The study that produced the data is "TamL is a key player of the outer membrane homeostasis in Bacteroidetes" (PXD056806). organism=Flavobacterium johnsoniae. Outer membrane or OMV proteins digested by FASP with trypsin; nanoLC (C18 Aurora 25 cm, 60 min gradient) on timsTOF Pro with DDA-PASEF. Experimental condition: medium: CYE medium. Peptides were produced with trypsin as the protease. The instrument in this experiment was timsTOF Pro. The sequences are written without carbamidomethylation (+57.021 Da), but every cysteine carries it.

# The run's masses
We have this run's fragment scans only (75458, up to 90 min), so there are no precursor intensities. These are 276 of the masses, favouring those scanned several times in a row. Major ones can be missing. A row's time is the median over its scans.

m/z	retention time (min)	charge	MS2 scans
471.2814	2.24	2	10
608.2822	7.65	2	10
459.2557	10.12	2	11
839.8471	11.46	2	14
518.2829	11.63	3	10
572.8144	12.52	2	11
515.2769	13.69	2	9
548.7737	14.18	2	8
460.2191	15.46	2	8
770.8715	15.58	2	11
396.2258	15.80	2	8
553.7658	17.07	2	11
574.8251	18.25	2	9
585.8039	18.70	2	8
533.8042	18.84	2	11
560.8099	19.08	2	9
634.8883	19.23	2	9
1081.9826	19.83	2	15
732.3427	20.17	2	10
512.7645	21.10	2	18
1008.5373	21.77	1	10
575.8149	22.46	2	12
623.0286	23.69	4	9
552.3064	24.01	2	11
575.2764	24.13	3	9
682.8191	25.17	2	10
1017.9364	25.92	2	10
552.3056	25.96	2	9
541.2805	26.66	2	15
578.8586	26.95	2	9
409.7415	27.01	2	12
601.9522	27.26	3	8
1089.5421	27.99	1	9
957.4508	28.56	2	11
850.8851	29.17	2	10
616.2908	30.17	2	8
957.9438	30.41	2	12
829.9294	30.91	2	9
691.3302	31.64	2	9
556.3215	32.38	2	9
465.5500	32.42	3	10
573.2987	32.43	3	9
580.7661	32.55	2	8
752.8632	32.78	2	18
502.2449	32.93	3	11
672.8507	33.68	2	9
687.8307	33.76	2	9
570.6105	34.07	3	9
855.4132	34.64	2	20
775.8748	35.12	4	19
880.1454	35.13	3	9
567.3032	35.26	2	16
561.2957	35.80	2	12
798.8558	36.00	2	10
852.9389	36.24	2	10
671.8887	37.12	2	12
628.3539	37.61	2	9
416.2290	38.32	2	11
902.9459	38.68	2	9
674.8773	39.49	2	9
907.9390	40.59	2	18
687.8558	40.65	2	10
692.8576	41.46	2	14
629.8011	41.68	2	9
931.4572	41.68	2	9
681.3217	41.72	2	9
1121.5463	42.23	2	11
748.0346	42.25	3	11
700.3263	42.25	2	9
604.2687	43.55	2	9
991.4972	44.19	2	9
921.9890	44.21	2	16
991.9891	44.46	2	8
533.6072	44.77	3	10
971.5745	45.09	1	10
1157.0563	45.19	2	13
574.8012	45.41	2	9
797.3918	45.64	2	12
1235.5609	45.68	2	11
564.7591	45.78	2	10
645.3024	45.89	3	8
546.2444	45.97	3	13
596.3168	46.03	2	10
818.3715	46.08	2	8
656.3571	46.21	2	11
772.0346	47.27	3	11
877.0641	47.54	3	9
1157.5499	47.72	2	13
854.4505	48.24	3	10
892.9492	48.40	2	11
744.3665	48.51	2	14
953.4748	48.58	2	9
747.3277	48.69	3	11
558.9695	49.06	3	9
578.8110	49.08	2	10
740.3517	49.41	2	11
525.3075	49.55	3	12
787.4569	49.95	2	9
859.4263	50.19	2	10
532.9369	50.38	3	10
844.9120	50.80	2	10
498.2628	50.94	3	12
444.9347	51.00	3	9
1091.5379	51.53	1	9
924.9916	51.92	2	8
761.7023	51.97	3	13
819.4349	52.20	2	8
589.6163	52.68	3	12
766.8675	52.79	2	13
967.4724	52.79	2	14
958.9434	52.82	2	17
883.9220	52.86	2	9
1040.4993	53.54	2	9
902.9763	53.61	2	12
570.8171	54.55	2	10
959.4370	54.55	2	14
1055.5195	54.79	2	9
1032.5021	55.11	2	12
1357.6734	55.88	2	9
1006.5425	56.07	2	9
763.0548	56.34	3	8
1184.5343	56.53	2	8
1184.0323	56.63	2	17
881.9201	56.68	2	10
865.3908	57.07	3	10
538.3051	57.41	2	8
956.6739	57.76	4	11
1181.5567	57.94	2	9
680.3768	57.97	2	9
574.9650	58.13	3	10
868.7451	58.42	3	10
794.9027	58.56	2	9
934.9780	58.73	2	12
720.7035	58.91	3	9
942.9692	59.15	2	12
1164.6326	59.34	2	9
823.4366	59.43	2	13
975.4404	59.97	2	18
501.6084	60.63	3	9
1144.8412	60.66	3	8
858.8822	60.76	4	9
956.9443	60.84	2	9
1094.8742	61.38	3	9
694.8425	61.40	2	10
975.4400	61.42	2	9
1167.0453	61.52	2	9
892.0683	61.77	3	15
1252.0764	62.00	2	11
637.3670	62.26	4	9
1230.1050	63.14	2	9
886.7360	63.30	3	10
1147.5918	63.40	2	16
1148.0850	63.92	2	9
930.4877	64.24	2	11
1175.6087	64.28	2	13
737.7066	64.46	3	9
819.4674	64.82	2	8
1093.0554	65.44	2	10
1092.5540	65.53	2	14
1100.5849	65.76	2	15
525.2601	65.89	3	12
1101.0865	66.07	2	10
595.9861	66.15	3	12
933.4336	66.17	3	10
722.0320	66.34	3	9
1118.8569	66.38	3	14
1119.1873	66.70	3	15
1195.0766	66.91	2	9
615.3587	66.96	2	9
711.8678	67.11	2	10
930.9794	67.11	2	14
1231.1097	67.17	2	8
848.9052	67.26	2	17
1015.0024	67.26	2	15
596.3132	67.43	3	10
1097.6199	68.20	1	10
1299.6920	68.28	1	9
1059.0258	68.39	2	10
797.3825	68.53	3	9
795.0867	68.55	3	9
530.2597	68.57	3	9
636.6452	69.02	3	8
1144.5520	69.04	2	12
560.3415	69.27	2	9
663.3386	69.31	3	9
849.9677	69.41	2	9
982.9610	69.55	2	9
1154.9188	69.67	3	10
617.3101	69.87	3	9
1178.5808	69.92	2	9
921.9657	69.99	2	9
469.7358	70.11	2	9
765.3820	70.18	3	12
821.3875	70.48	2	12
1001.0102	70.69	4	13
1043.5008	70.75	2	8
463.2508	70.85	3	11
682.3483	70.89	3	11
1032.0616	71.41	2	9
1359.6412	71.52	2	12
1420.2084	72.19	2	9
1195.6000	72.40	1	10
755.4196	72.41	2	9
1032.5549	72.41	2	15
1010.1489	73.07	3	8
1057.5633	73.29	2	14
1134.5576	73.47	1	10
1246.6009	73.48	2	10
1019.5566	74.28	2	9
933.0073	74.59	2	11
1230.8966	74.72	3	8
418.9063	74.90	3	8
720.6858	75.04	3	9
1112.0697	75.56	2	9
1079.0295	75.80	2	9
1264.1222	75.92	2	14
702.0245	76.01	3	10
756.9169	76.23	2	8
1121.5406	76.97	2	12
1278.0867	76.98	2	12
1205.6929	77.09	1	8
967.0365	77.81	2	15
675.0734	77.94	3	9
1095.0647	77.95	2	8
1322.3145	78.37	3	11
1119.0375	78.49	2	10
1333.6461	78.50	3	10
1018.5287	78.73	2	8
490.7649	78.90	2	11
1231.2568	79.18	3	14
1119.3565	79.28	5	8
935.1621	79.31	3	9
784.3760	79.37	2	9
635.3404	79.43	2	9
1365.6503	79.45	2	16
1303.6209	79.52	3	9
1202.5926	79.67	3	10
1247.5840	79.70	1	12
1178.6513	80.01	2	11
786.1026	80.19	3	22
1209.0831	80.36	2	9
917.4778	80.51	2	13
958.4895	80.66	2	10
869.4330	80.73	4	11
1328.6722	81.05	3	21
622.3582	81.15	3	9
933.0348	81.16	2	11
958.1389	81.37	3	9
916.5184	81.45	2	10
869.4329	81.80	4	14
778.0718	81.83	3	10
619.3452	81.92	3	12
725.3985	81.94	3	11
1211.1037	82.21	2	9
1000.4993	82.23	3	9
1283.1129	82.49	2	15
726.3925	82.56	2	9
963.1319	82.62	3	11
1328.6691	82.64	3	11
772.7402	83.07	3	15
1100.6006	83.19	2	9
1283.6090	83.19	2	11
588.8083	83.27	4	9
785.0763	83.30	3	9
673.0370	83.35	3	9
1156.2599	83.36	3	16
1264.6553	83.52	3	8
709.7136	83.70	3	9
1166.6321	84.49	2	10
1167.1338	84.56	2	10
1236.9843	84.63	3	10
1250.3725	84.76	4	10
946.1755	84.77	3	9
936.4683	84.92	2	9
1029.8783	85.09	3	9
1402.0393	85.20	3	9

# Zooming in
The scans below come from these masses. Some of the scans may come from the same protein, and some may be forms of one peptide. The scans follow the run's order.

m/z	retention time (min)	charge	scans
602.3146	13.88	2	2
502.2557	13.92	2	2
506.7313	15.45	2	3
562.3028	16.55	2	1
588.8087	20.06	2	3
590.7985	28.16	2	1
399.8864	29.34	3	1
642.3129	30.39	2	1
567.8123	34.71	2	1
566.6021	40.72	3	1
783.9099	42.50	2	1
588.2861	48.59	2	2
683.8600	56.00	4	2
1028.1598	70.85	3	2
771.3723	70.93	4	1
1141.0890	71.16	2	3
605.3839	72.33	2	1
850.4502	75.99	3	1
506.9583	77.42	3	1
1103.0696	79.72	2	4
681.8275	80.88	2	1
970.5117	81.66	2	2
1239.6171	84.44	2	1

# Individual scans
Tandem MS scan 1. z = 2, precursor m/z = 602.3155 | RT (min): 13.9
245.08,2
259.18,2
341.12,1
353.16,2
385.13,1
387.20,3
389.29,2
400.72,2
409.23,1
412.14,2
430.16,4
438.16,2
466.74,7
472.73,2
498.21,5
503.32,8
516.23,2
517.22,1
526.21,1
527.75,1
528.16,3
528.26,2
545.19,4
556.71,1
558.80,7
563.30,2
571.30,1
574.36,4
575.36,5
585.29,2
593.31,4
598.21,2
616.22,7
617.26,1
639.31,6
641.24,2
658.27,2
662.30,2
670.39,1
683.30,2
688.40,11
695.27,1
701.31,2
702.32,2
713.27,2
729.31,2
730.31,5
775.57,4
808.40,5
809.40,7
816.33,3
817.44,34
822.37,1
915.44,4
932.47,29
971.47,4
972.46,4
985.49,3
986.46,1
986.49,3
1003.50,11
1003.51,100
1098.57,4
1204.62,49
Candidates:
1. SIADENADLKK - almost certain
From: Chemotaxis protein MotB (SAMN05444388_10823, A0A1M6PAU9)
Explained peaks: 1003.51 [y9], 817.44 [y7], 932.47 [y8], 688.40 [y6], 503.32 [y4], 466.74 [y8^2+], 558.80 [y10^2+], 430.16 [internal ADEN], 1098.57 [y10-H2O], 574.36 [y5], 593.31 [parent-H2O^2+], 915.44 [y8-NH3], 986.49 [y9-H2O isotope], 816.33 [b8], 985.49 [y9-H2O], 516.23 [b5], 701.31 [b7], 245.08 [internal DE], 683.30 [b7-H2O], 409.23 [y7^2+], 670.39 [y6-H2O]

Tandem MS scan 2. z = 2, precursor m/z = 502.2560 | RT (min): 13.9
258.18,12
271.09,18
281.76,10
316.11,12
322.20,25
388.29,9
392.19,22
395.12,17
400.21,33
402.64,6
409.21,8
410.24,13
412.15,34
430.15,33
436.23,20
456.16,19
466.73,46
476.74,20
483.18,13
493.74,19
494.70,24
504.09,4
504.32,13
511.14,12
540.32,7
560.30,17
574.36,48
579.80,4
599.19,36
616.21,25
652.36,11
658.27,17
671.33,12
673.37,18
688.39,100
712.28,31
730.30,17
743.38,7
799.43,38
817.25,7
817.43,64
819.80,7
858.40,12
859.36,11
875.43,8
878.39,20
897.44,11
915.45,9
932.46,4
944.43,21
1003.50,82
Compared with scan 1, this peptide measures about 200.12 Da lighter. Recurring here: scan 1's y5, y6, y7, y8 and y8^2+. Shifted by that mass: that scan's b5 to 316.11 (b3 here), b8 to 616.21 (b6 here).
Candidates:
1. ADENADLKK - almost certain
From: Chemotaxis protein MotB (SAMN05444388_10823, A0A1M6PAU9)
Explained peaks: 688.39 [y6], 1003.50 [parent], 817.43 [y7], 574.36 [y5], 466.73 [y8^2+], 799.43 [y7-H2O], 599.19 [b6-NH3], 400.21 [y7-H2O^2+], 430.15 [b4], 712.28 [b7-NH3], 616.21 [b6], 493.74 [parent-NH3^2+], 483.18 [b5-H2O], 258.18 [y2-NH3], 316.11 [b3], 388.29 [y3], 915.45 [y8-NH3], 932.46 [y8]

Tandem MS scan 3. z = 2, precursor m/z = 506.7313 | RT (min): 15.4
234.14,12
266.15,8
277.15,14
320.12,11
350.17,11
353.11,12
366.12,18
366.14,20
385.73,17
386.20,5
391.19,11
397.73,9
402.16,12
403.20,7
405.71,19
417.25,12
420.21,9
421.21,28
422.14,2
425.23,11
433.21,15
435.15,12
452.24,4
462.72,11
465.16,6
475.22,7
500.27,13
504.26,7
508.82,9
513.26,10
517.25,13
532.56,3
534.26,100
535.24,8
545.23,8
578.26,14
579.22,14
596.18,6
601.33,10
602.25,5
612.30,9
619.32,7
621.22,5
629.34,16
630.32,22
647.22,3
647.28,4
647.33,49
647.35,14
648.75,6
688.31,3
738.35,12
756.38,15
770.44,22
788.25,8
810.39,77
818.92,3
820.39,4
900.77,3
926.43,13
Candidates:
1. SDYLNADSK - almost certain
From: Copper-containing nitrite reductase (SAMN05444388_105164, A0A1M5NZE9)
Explained peaks: 534.26 [y5], 810.39 [y7], 647.33 [y6], 405.71 [y7^2+], 366.12 [b3], 234.14 [y2], 420.21 [y4], 647.28 [b6-NH3]

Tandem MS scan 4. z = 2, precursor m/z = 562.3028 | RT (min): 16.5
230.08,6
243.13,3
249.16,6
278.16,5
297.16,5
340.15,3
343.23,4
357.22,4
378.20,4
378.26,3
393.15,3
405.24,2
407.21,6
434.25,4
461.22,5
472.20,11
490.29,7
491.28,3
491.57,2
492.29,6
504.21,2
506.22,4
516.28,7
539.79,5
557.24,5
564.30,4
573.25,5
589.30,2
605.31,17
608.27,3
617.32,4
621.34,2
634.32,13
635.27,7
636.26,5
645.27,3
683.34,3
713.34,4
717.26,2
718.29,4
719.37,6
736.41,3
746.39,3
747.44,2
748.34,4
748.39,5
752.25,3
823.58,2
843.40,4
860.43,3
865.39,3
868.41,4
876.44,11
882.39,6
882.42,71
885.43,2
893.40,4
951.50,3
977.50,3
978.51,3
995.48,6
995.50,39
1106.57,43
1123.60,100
Candidates:
1. KIYNDLETK - almost certain
From: Chemotaxis protein MotB (SAMN05444388_10823, A0A1M6PAU9)
Explained peaks: 1123.60 [parent], 882.42 [y7], 995.50 [y8], 605.31 [y5], 634.32 [b5], 876.44 [b7], 472.20 [internal NDLE], 490.29 [y4], 719.37 [y6], 506.22 [internal IYND], 865.39 [y7-NH3], 978.51 [b8 isotope], 977.50 [b8], 405.24 [b3]

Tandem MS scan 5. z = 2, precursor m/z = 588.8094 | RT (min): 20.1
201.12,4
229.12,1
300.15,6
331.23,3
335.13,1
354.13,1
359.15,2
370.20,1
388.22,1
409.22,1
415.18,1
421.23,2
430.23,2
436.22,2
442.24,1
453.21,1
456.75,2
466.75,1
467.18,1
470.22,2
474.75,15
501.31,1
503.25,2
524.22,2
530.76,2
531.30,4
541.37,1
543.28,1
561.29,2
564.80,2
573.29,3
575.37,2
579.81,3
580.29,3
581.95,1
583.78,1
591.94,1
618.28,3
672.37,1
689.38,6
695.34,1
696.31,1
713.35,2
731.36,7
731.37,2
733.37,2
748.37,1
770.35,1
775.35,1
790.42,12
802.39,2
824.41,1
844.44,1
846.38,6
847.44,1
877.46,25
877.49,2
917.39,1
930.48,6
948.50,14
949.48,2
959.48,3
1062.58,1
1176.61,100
Candidates:
1. DLASTKDDLAK - almost certain
From: Chemotaxis protein MotB (SAMN05444388_10823, A0A1M6PAU9)
Explained peaks: 1176.61 [parent], 877.46 [y8], 474.75 [y9^2+], 948.50 [y9], 790.42 [y7], 731.36 [b7], 300.15 [b3], 846.38 [b8], 689.38 [y6], 930.48 [y9-H2O], 201.12 [a2], 531.30 [y10^2+], 331.23 [y3], 959.48 [b9], 579.81 [parent-H2O^2+], 580.29 [parent-NH3^2+], 713.35 [b7-H2O], 470.22 [b5-H2O], 430.23 [y8-H2O^2+], 561.29 [y5], 359.15 [internal KDD], 543.28 [y5-H2O], 672.37 [y6-NH3], 415.18 [b8-NH3^2+], 229.12 [b2], 388.22 [internal ASTK]

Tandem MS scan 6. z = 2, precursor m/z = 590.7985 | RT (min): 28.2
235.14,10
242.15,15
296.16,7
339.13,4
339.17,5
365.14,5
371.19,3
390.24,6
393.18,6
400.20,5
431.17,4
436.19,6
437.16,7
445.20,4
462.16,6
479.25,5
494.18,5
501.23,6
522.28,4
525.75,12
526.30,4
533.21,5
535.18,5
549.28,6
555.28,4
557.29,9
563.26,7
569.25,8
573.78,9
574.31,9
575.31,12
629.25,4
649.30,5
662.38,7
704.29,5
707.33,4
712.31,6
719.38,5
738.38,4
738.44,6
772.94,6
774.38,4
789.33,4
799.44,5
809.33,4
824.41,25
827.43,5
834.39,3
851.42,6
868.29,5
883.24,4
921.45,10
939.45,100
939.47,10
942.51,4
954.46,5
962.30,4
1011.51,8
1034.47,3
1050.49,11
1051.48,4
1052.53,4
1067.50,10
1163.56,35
Candidates:
1. LQDSYNALEK - almost certain
From: Chemotaxis protein MotB (SAMN05444388_10823, A0A1M6PAU9)
Explained peaks: 939.45 [y8], 824.41 [y7], 242.15 [b2], 525.75 [y9-NH3^2+], 1050.49 [y9-NH3], 1067.50 [y9], 921.45 [y8-H2O], 574.31 [y5], 557.29 [y5-NH3], 719.38 [y6-H2O], 704.29 [b6-NH3], 339.17 [b3-H2O], 1034.47 [b9]

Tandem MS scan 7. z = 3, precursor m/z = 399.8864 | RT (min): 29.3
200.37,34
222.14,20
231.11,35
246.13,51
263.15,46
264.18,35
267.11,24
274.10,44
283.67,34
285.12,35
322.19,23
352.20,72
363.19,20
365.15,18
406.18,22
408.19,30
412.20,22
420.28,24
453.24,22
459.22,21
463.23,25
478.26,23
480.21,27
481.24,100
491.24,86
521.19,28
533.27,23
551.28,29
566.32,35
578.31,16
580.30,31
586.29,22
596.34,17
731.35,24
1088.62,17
Candidates:
1. TIHELISADAK - highly likely
From: Iron-sulfur cluster carrier protein (SAMN05444388_101619, A0A1M5GYD4)
Explained peaks: 481.24 [b4], 491.24 [y5], 352.20 [b3], 246.13 [y5^2+], 274.10 [internal SAD], 463.23 [b4-H2O]

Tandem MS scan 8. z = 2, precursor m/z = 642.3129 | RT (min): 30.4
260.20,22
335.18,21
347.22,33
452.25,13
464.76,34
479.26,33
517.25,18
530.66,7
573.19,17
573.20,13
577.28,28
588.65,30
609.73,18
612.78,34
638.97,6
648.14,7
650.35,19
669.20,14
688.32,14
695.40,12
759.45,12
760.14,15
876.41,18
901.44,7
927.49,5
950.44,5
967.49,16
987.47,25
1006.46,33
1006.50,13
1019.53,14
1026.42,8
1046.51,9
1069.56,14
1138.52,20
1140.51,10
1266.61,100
Candidates:
1. M(ox)LFDEDGISLK - about even
2. M(ox)IFDEDGISLK - about even
From: Aspartate kinase (Fjoh_2575, A5FGQ9)
Explained peaks, taking the likeliest candidate: 1006.46 [y9-NH3], 347.22 [y3], 260.20 [y2], 876.41 [y8]

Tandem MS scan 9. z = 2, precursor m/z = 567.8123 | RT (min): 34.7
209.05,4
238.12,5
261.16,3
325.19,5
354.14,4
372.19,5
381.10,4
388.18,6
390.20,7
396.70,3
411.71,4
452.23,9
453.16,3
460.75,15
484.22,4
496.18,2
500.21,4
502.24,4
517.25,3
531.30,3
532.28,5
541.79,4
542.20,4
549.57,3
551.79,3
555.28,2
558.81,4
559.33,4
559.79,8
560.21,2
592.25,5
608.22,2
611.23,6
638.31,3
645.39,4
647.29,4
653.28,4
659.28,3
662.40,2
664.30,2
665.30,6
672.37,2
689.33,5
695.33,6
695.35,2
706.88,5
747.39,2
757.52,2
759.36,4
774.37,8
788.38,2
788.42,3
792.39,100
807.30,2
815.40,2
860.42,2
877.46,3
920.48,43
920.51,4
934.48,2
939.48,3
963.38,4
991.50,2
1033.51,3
Candidates: no reliable match

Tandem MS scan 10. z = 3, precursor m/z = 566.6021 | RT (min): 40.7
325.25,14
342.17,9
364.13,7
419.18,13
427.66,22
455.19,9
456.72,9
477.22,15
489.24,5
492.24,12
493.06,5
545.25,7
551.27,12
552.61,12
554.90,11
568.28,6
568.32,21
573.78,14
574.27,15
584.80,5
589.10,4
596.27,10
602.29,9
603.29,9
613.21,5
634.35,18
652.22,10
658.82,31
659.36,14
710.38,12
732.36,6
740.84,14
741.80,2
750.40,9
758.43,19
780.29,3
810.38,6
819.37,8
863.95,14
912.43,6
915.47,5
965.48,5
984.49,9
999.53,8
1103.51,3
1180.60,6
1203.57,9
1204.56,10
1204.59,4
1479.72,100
Candidates:
1. SMYIGYAYDRETTK - almost certain
From: Type IX secretion system membrane protein PorP/SprF (Fjoh_3951, A5FCV6)
Explained peaks: 1479.72 [y12], 658.82 [y11^2+], 634.35 [y5], 574.27 [y9^2+ isotope], 477.22 [b4-H2O], 573.78 [y9^2+], 492.24 [y8^2+], 455.19 [internal GYAY], 456.72 [y7^2+], 1203.57 [y10], 602.29 [y10^2+], 364.13 [b3-H2O], 912.43 [y7], 732.36 [y6-NH3], 965.48 [y8-H2O]

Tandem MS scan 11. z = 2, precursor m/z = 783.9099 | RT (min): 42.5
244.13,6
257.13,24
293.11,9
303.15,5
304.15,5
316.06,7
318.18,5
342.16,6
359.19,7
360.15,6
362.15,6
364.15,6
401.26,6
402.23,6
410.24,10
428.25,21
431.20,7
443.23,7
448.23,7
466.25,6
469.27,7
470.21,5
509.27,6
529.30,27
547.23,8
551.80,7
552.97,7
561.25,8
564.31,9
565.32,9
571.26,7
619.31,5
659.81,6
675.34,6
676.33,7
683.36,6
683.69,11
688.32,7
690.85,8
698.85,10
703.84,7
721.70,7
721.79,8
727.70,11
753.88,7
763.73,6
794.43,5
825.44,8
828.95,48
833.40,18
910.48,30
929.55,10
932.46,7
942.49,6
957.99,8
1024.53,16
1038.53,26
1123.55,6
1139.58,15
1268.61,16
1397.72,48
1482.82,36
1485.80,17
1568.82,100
Candidates:
1. AVKETPDYVVFNGK - almost certain
From: Copper-containing nitrite reductase (SAMN05444388_105164, A0A1M5NZE9)
Explained peaks: 529.30 [b5], 1038.53 [y9], 428.25 [b4], 1268.61 [y11], 1139.58 [y10], 410.24 [b4-H2O], 698.85 [y12^2+], 564.31 [y5], 551.80 [b10^2+], 318.18 [y3]

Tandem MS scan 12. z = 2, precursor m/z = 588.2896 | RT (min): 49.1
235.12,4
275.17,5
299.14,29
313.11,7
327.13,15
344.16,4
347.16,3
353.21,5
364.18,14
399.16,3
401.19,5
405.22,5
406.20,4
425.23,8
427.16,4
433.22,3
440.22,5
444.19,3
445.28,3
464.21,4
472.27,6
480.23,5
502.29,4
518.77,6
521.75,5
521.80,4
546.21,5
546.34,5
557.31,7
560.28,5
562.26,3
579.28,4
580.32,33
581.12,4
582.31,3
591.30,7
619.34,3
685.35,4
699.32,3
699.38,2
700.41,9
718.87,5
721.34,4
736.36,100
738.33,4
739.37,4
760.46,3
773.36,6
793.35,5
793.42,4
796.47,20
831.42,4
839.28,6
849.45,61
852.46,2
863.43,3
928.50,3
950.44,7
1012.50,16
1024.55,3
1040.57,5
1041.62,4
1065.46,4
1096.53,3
Candidates:
1. YYIFGQEGAK - highly likely
From: Iron-sulfur cluster carrier protein (SAMN05444388_101619, A0A1M5GYD4)
Explained peaks: 736.36 [y7], 849.45 [y8], 299.14 [a2], 1012.50 [y9], 327.13 [b2], 425.23 [y8^2+], 440.22 [b3], 275.17 [y3], 831.42 [y8-H2O], 579.28 [parent-H2O^2+]

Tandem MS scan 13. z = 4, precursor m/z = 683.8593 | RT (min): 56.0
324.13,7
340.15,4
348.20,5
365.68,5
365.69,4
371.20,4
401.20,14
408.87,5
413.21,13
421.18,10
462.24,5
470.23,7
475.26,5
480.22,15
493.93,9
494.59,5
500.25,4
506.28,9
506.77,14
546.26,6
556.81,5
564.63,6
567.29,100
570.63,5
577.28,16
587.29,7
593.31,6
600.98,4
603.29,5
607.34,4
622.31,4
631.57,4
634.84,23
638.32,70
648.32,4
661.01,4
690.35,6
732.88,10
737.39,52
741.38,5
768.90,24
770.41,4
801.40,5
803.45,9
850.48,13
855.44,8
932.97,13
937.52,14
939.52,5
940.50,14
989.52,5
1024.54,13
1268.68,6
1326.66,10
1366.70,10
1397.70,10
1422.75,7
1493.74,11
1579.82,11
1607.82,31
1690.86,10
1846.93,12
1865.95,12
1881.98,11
Candidates:
1. LPHNIDLHAVTGPGGGATSSLVAPGHEK - almost certain
From: Copper-containing nitrite reductase (SAMN05444388_105164, A0A1M5NZE9)
Explained peaks: 567.29 [y5], 638.32 [y6], 737.39 [y7], 1607.82 [b17], 768.90 [b16^2+], 634.84 [b12^2+], 480.22 [internal HNID], 937.52 [y9], 940.50 [b8], 1024.54 [y10], 850.48 [y8], 932.97 [b20-H2O^2+], 413.21 [y3], 421.18 [internal PGHE], 1690.86 [b18-H2O], 732.88 [y16^2+], 803.45 [b7], 493.93 [b15^3+], 506.28 [b9^2+], 1422.75 [b14], 324.13 [internal GHE], 470.23 [y4], 690.35 [b6], 1268.68 [b12], 462.24 [b4], 348.20 [b3], 989.52 [b21-H2O^2+]

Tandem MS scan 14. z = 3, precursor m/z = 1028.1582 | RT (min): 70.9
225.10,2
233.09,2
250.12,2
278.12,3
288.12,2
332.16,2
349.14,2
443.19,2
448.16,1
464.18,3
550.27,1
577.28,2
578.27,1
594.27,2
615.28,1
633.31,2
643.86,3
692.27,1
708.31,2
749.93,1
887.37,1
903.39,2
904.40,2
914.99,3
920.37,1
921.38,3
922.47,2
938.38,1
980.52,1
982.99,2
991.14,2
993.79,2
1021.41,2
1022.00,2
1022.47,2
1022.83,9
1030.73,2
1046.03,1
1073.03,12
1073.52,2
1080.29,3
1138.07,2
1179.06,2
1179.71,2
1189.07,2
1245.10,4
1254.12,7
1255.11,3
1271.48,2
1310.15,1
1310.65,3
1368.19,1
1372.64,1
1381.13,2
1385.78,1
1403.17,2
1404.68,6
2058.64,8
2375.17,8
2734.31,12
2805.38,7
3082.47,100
Candidates:
1. NYADIMTEGEMEAELTSPPHVPKPVGNR - highly likely
From: Copper-containing nitrite reductase (SAMN05444388_105164, A0A1M5NZE9)
Explained peaks: 3082.47 [parent], 2734.31 [y25], 1073.03 [y20^2+], 2375.17 [y22], 2805.38 [y26], 1245.10 [y23-NH3^2+], 921.38 [b8-NH3], 464.18 [b4], 278.12 [b2], 1403.17 [y26^2+], 1022.47 [parent-NH3^3+], 250.12 [a2], 708.31 [b6], 349.14 [b3], 938.38 [b8], 1385.78 [y13], 749.93 [y14^2+], 1310.15 [y24^2+], 920.37 [b8-H2O]

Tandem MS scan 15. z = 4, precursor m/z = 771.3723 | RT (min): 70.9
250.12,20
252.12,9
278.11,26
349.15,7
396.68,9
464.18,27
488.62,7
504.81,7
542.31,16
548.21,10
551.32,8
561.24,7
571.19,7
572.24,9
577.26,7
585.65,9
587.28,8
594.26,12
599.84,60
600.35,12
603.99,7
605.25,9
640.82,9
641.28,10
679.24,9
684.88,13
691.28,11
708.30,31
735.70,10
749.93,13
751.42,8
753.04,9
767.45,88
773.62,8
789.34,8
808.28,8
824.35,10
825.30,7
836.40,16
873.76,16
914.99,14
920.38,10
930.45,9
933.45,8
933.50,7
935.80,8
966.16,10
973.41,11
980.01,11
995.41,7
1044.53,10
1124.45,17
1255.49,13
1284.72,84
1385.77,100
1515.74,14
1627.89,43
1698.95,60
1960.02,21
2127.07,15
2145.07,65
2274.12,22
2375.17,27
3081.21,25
Same neutral mass as scan 14, in a different charge state and at about the same time. The peaks in common include scan 14's b2, b3, b4, b6, y13, y14^2+ and y22.
Candidates:
1. NYADIMTEGEMEAELTSPPHVPKPVGNR - almost certain
From: Copper-containing nitrite reductase (SAMN05444388_105164, A0A1M5NZE9)
Explained peaks: 1385.77 [y13], 767.45 [y7], 1284.72 [y12], 2145.07 [y20], 1698.95 [y16], 1627.89 [y15], 708.30 [b6], 2375.17 [y22], 464.18 [b4], 278.11 [b2], 2274.12 [y21], 250.12 [a2], 1124.45 [b10], 542.31 [y5], 873.76 [y24^3+], 2127.07 [y20-H2O], 1255.49 [b11], 684.88 [y13-NH3^2+], 749.93 [y14^2+], 980.01 [y18^2+], 691.28 [b6-NH3], 1044.53 [y19^2+], 920.38 [b8-H2O], 935.80 [y26^3+], 349.15 [b3], 995.41 [b9], 577.26 [b5]

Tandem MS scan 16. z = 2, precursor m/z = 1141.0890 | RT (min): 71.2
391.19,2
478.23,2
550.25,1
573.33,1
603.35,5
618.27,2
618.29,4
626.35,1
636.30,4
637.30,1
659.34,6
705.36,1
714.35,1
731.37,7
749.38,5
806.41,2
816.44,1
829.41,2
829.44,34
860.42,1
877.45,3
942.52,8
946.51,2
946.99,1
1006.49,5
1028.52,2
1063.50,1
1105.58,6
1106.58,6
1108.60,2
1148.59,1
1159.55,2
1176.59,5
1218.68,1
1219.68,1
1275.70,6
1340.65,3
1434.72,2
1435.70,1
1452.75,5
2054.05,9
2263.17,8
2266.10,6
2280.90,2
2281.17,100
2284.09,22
Candidates:
1. NIYSGTIQEGIYLPEGGTIQK - almost certain
From: Copper-containing nitrite reductase (SAMN05444388_105164, A0A1M5NZE9)
Explained peaks: 2281.17 [parent], 829.44 [y8], 2054.05 [y19], 942.52 [y9], 731.37 [b7-H2O], 1275.70 [y12], 1106.58 [y10 isotope], 1105.58 [y10], 1006.49 [b9], 1452.75 [b13], 749.38 [b7], 1176.59 [b11], 603.35 [y6], 636.30 [b6], 618.29 [b6-H2O], 877.45 [b8], 1159.55 [b11-NH3], 391.19 [b3], 1434.72 [b13-H2O], 478.23 [b4], 860.42 [b8-NH3], 1435.70 [b13-NH3], 1063.50 [b10], 1219.68 [y11 isotope], 1148.59 [a11], 1218.68 [y11]

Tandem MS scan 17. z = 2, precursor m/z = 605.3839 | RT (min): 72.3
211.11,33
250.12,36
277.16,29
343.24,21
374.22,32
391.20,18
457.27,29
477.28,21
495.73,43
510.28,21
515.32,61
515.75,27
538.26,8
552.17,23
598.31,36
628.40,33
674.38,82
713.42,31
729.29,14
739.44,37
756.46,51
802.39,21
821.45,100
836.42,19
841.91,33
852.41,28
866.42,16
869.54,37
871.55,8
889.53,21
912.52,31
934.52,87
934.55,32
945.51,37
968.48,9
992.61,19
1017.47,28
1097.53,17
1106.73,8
Candidates:
1. NLIIQLTAPVK - almost certain
From: Malonyl CoA-acyl carrier protein transacylase (Fjoh_1730, A5FJ54)
Explained peaks: 515.32 [y5], 756.46 [y7], 869.54 [y8], 739.44 [y7-NH3], 211.11 [b2-NH3], 628.40 [y6], 343.24 [y3]

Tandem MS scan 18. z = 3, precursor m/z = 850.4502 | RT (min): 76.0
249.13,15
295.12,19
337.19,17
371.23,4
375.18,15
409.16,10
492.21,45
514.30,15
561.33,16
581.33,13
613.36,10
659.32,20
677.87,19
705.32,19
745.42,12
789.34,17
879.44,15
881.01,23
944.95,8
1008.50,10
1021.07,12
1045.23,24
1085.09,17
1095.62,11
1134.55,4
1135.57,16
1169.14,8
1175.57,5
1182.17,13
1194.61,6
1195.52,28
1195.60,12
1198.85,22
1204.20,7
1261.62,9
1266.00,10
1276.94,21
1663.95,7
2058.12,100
Candidates:
1. NTFEPEAVGTLISDTVVSKDTVVK - about even
From: Aspartate kinase (Fjoh_2575, A5FGQ9), if the peptide is right
Explained peaks: 2058.12 [y20], 492.21 [b4], 881.01 [y17^2+], 789.34 [b7], 1085.09 [y21-H2O^2+], 561.33 [y5], 1021.07 [y20-NH3^2+], 371.23 [internal VGTL]

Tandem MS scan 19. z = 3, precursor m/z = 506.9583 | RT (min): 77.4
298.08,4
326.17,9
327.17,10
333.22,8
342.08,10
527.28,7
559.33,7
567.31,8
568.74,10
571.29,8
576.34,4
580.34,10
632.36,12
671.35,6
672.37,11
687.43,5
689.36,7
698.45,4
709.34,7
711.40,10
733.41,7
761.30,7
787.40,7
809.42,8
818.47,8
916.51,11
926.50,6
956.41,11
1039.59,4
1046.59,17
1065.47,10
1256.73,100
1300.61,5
Candidates:
1. VYPLDLMKEVIAK - highly likely
From: Glycosyltransferase family 9 (Fjoh_1046, A5FL36)
Explained peaks: 1256.73 [y11], 1046.59 [y9], 580.34 [y10^2+], 326.17 [internal PLD], 818.47 [y7], 687.43 [y6]

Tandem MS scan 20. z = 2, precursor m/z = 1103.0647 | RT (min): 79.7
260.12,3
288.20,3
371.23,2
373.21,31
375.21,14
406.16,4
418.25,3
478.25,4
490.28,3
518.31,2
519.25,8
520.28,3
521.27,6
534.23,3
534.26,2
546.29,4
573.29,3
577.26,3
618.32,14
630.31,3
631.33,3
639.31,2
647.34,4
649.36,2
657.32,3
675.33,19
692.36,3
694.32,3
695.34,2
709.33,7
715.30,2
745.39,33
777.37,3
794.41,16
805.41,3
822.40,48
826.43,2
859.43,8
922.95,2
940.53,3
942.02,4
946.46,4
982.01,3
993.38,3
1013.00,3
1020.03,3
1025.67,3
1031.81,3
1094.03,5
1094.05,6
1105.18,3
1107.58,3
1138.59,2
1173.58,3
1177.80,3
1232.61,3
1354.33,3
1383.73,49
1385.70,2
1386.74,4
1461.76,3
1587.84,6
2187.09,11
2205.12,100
Candidates:
1. VFEELGFPLNLSNPQFPEK - almost certain
From: Glycosyltransferase family 9 (Fjoh_1046, A5FL36)
Explained peaks: 2205.12 [parent], 1383.73 [y12], 822.40 [b7], 745.39 [y6], 373.21 [y3], 675.33 [b6], 794.41 [y14^2+], 618.32 [b5], 519.25 [internal FEEL], 859.43 [y7], 1094.05 [parent-H2O^2+], 1587.84 [y14], 521.27 [y9-H2O^2+], 946.46 [y8], 647.34 [a6], 406.16 [internal FEE], 1173.58 [y10], 657.32 [b6-H2O], 520.28 [y4], 630.31 [y5-H2O], 692.36 [y12^2+]

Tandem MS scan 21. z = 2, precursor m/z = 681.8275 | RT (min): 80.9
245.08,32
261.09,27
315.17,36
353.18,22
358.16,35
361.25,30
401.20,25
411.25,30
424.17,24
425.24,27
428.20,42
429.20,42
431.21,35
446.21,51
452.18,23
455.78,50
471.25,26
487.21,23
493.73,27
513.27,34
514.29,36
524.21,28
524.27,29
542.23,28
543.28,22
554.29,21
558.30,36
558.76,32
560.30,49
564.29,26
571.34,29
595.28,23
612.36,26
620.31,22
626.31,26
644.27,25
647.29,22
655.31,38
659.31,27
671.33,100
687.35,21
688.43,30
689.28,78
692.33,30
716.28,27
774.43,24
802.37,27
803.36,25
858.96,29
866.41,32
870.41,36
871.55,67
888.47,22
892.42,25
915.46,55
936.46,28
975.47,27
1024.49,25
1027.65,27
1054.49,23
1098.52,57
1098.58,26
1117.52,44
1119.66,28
Candidates:
1. LDEIAEMLNSIN(deam) - more likely than not
2. LDEIAEMLN(deam)SIN - less likely
From: Chemotaxis protein MotB (SAMN05444388_10823, A0A1M6PAU9)
Explained peaks, taking the likeliest candidate: 671.33 [b6], 1098.52 [b10-H2O], 915.46 [b8], 446.21 [internal MLNS], 1117.52 [y10-NH3], 315.17 [internal LNS], 358.16 [b3], 692.33 [y6], 524.27 [b5-H2O], 802.37 [b7], 471.25 [b4], 803.36 [y7-H2O], 892.42 [y8], 543.28 [y5-H2O]

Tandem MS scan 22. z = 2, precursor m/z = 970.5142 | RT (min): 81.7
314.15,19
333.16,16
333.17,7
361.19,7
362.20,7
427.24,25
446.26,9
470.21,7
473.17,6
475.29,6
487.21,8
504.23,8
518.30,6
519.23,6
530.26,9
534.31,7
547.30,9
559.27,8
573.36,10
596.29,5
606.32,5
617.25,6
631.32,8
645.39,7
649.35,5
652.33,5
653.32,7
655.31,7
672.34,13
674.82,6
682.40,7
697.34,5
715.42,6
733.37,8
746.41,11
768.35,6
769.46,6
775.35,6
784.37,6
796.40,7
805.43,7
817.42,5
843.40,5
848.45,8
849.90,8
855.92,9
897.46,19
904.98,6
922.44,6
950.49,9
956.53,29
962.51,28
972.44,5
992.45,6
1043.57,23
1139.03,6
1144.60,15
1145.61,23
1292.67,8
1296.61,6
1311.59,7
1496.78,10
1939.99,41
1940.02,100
Candidates:
1. MLSIGFFTSPSQAVIWR - almost certain
From: Iron-sulfur cluster carrier protein (SAMN05444388_101619, A0A1M5GYD4)
Explained peaks: 1940.02 [parent], 956.53 [y8], 427.24 [b4-H2O], 1043.57 [y9], 897.46 [b8], 314.15 [b3-H2O], 1144.60 [y10], 573.36 [y4], 631.32 [b6-H2O], 848.45 [y15^2+], 361.19 [y2], 796.40 [b7], 1296.61 [b12], 904.98 [y16^2+], 649.35 [b6]

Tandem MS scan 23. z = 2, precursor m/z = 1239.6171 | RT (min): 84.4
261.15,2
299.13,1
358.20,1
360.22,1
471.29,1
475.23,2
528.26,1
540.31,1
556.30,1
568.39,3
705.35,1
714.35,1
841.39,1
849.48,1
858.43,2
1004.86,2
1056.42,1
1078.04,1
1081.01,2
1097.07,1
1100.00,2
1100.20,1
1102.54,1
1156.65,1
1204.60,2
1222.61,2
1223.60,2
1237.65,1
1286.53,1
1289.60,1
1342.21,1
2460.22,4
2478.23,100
Candidates:
1. WTQSVQQMIADGATLFTEIGPGK - about even
From: Malonyl CoA-acyl carrier protein transacylase (Fjoh_1730, A5FJ54), if the peptide is right
Explained peaks: 2478.23 [parent], 858.43 [b7], 1102.54 [b9], 471.29 [y5], 841.39 [b7-NH3]

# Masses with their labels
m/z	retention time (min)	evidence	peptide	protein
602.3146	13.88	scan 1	SIADENADLKK	Chemotaxis protein MotB (A0A1M6PAU9)
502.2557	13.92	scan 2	ADENADLKK	Chemotaxis protein MotB (A0A1M6PAU9)
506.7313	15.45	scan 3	SDYLNADSK	Copper-containing nitrite reductase (A0A1M5NZE9)
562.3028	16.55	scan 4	KIYNDLETK	Chemotaxis protein MotB (A0A1M6PAU9)
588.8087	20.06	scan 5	DLASTKDDLAK	Chemotaxis protein MotB (A0A1M6PAU9)
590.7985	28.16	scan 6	LQDSYNALEK	Chemotaxis protein MotB (A0A1M6PAU9)
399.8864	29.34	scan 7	TIHELISADAK	Iron-sulfur cluster carrier protein (A0A1M5GYD4)
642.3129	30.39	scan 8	M(ox)LFDEDGISLK (I or L uncertain)	Aspartate kinase (A5FGQ9)
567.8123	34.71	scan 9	no label	-
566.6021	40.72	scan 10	SMYIGYAYDRETTK	Type IX secretion system membrane protein PorP/SprF (A5FCV6)
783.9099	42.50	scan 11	AVKETPDYVVFNGK	Copper-containing nitrite reductase (A0A1M5NZE9)
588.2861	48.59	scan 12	YYIFGQEGAK	Iron-sulfur cluster carrier protein (A0A1M5GYD4)
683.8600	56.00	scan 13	LPHNIDLHAVTGPGGGATSSLVAPGHEK	Copper-containing nitrite reductase (A0A1M5NZE9)
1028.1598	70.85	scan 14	NYADIMTEGEMEAELTSPPHVPKPVGNR	Copper-containing nitrite reductase (A0A1M5NZE9)
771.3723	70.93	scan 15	NYADIMTEGEMEAELTSPPHVPKPVGNR	Copper-containing nitrite reductase (A0A1M5NZE9)
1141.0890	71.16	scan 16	NIYSGTIQEGIYLPEGGTIQK	Copper-containing nitrite reductase (A0A1M5NZE9)
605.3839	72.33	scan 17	NLIIQLTAPVK	Malonyl CoA-acyl carrier protein transacylase (A5FJ54)
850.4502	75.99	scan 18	NTFEPEAVGTLISDTVVSKDTVVK (uncertain)	Aspartate kinase (A5FGQ9), if the peptide is right
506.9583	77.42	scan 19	VYPLDLMKEVIAK	Glycosyltransferase family 9 (A5FL36)
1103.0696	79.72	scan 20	VFEELGFPLNLSNPQFPEK	Glycosyltransferase family 9 (A5FL36)
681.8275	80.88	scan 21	LDEIAEMLNSIN(deam) (site uncertain)	Chemotaxis protein MotB (A0A1M6PAU9)
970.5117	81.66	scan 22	MLSIGFFTSPSQAVIWR	Iron-sulfur cluster carrier protein (A0A1M5GYD4)
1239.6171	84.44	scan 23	WTQSVQQMIADGATLFTEIGPGK (uncertain)	Malonyl CoA-acyl carrier protein transacylase (A5FJ54), if the peptide is right

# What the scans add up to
- Scans 1, 2, 4, 5, 6 and 21: 6 peptides of Chemotaxis protein MotB (SAMN05444388_10823, A0A1M6PAU9). These scans cover residues 23-31, 41-51, 66-76, 91-100 and 303-314 of its 314 residues.
- Scans 3, 11, 13, 14, 15 and 16: 5 peptides of Copper-containing nitrite reductase (SAMN05444388_105164, A0A1M5NZE9). These scans cover residues 32-59, 117-144, 218-231, 337-357 and 409-417 of its 479 residues.
- Scans 7, 12 and 22: 3 peptides of Iron-sulfur cluster carrier protein (SAMN05444388_101619, A0A1M5GYD4). These scans cover residues 64-74, 174-190 and 287-296 of its 376 residues.
- Scans 19 and 20: 2 peptides of Glycosyltransferase family 9 (Fjoh_1046, A5FL36). These scans cover residues 135-153 and 184-196 of its 335 residues.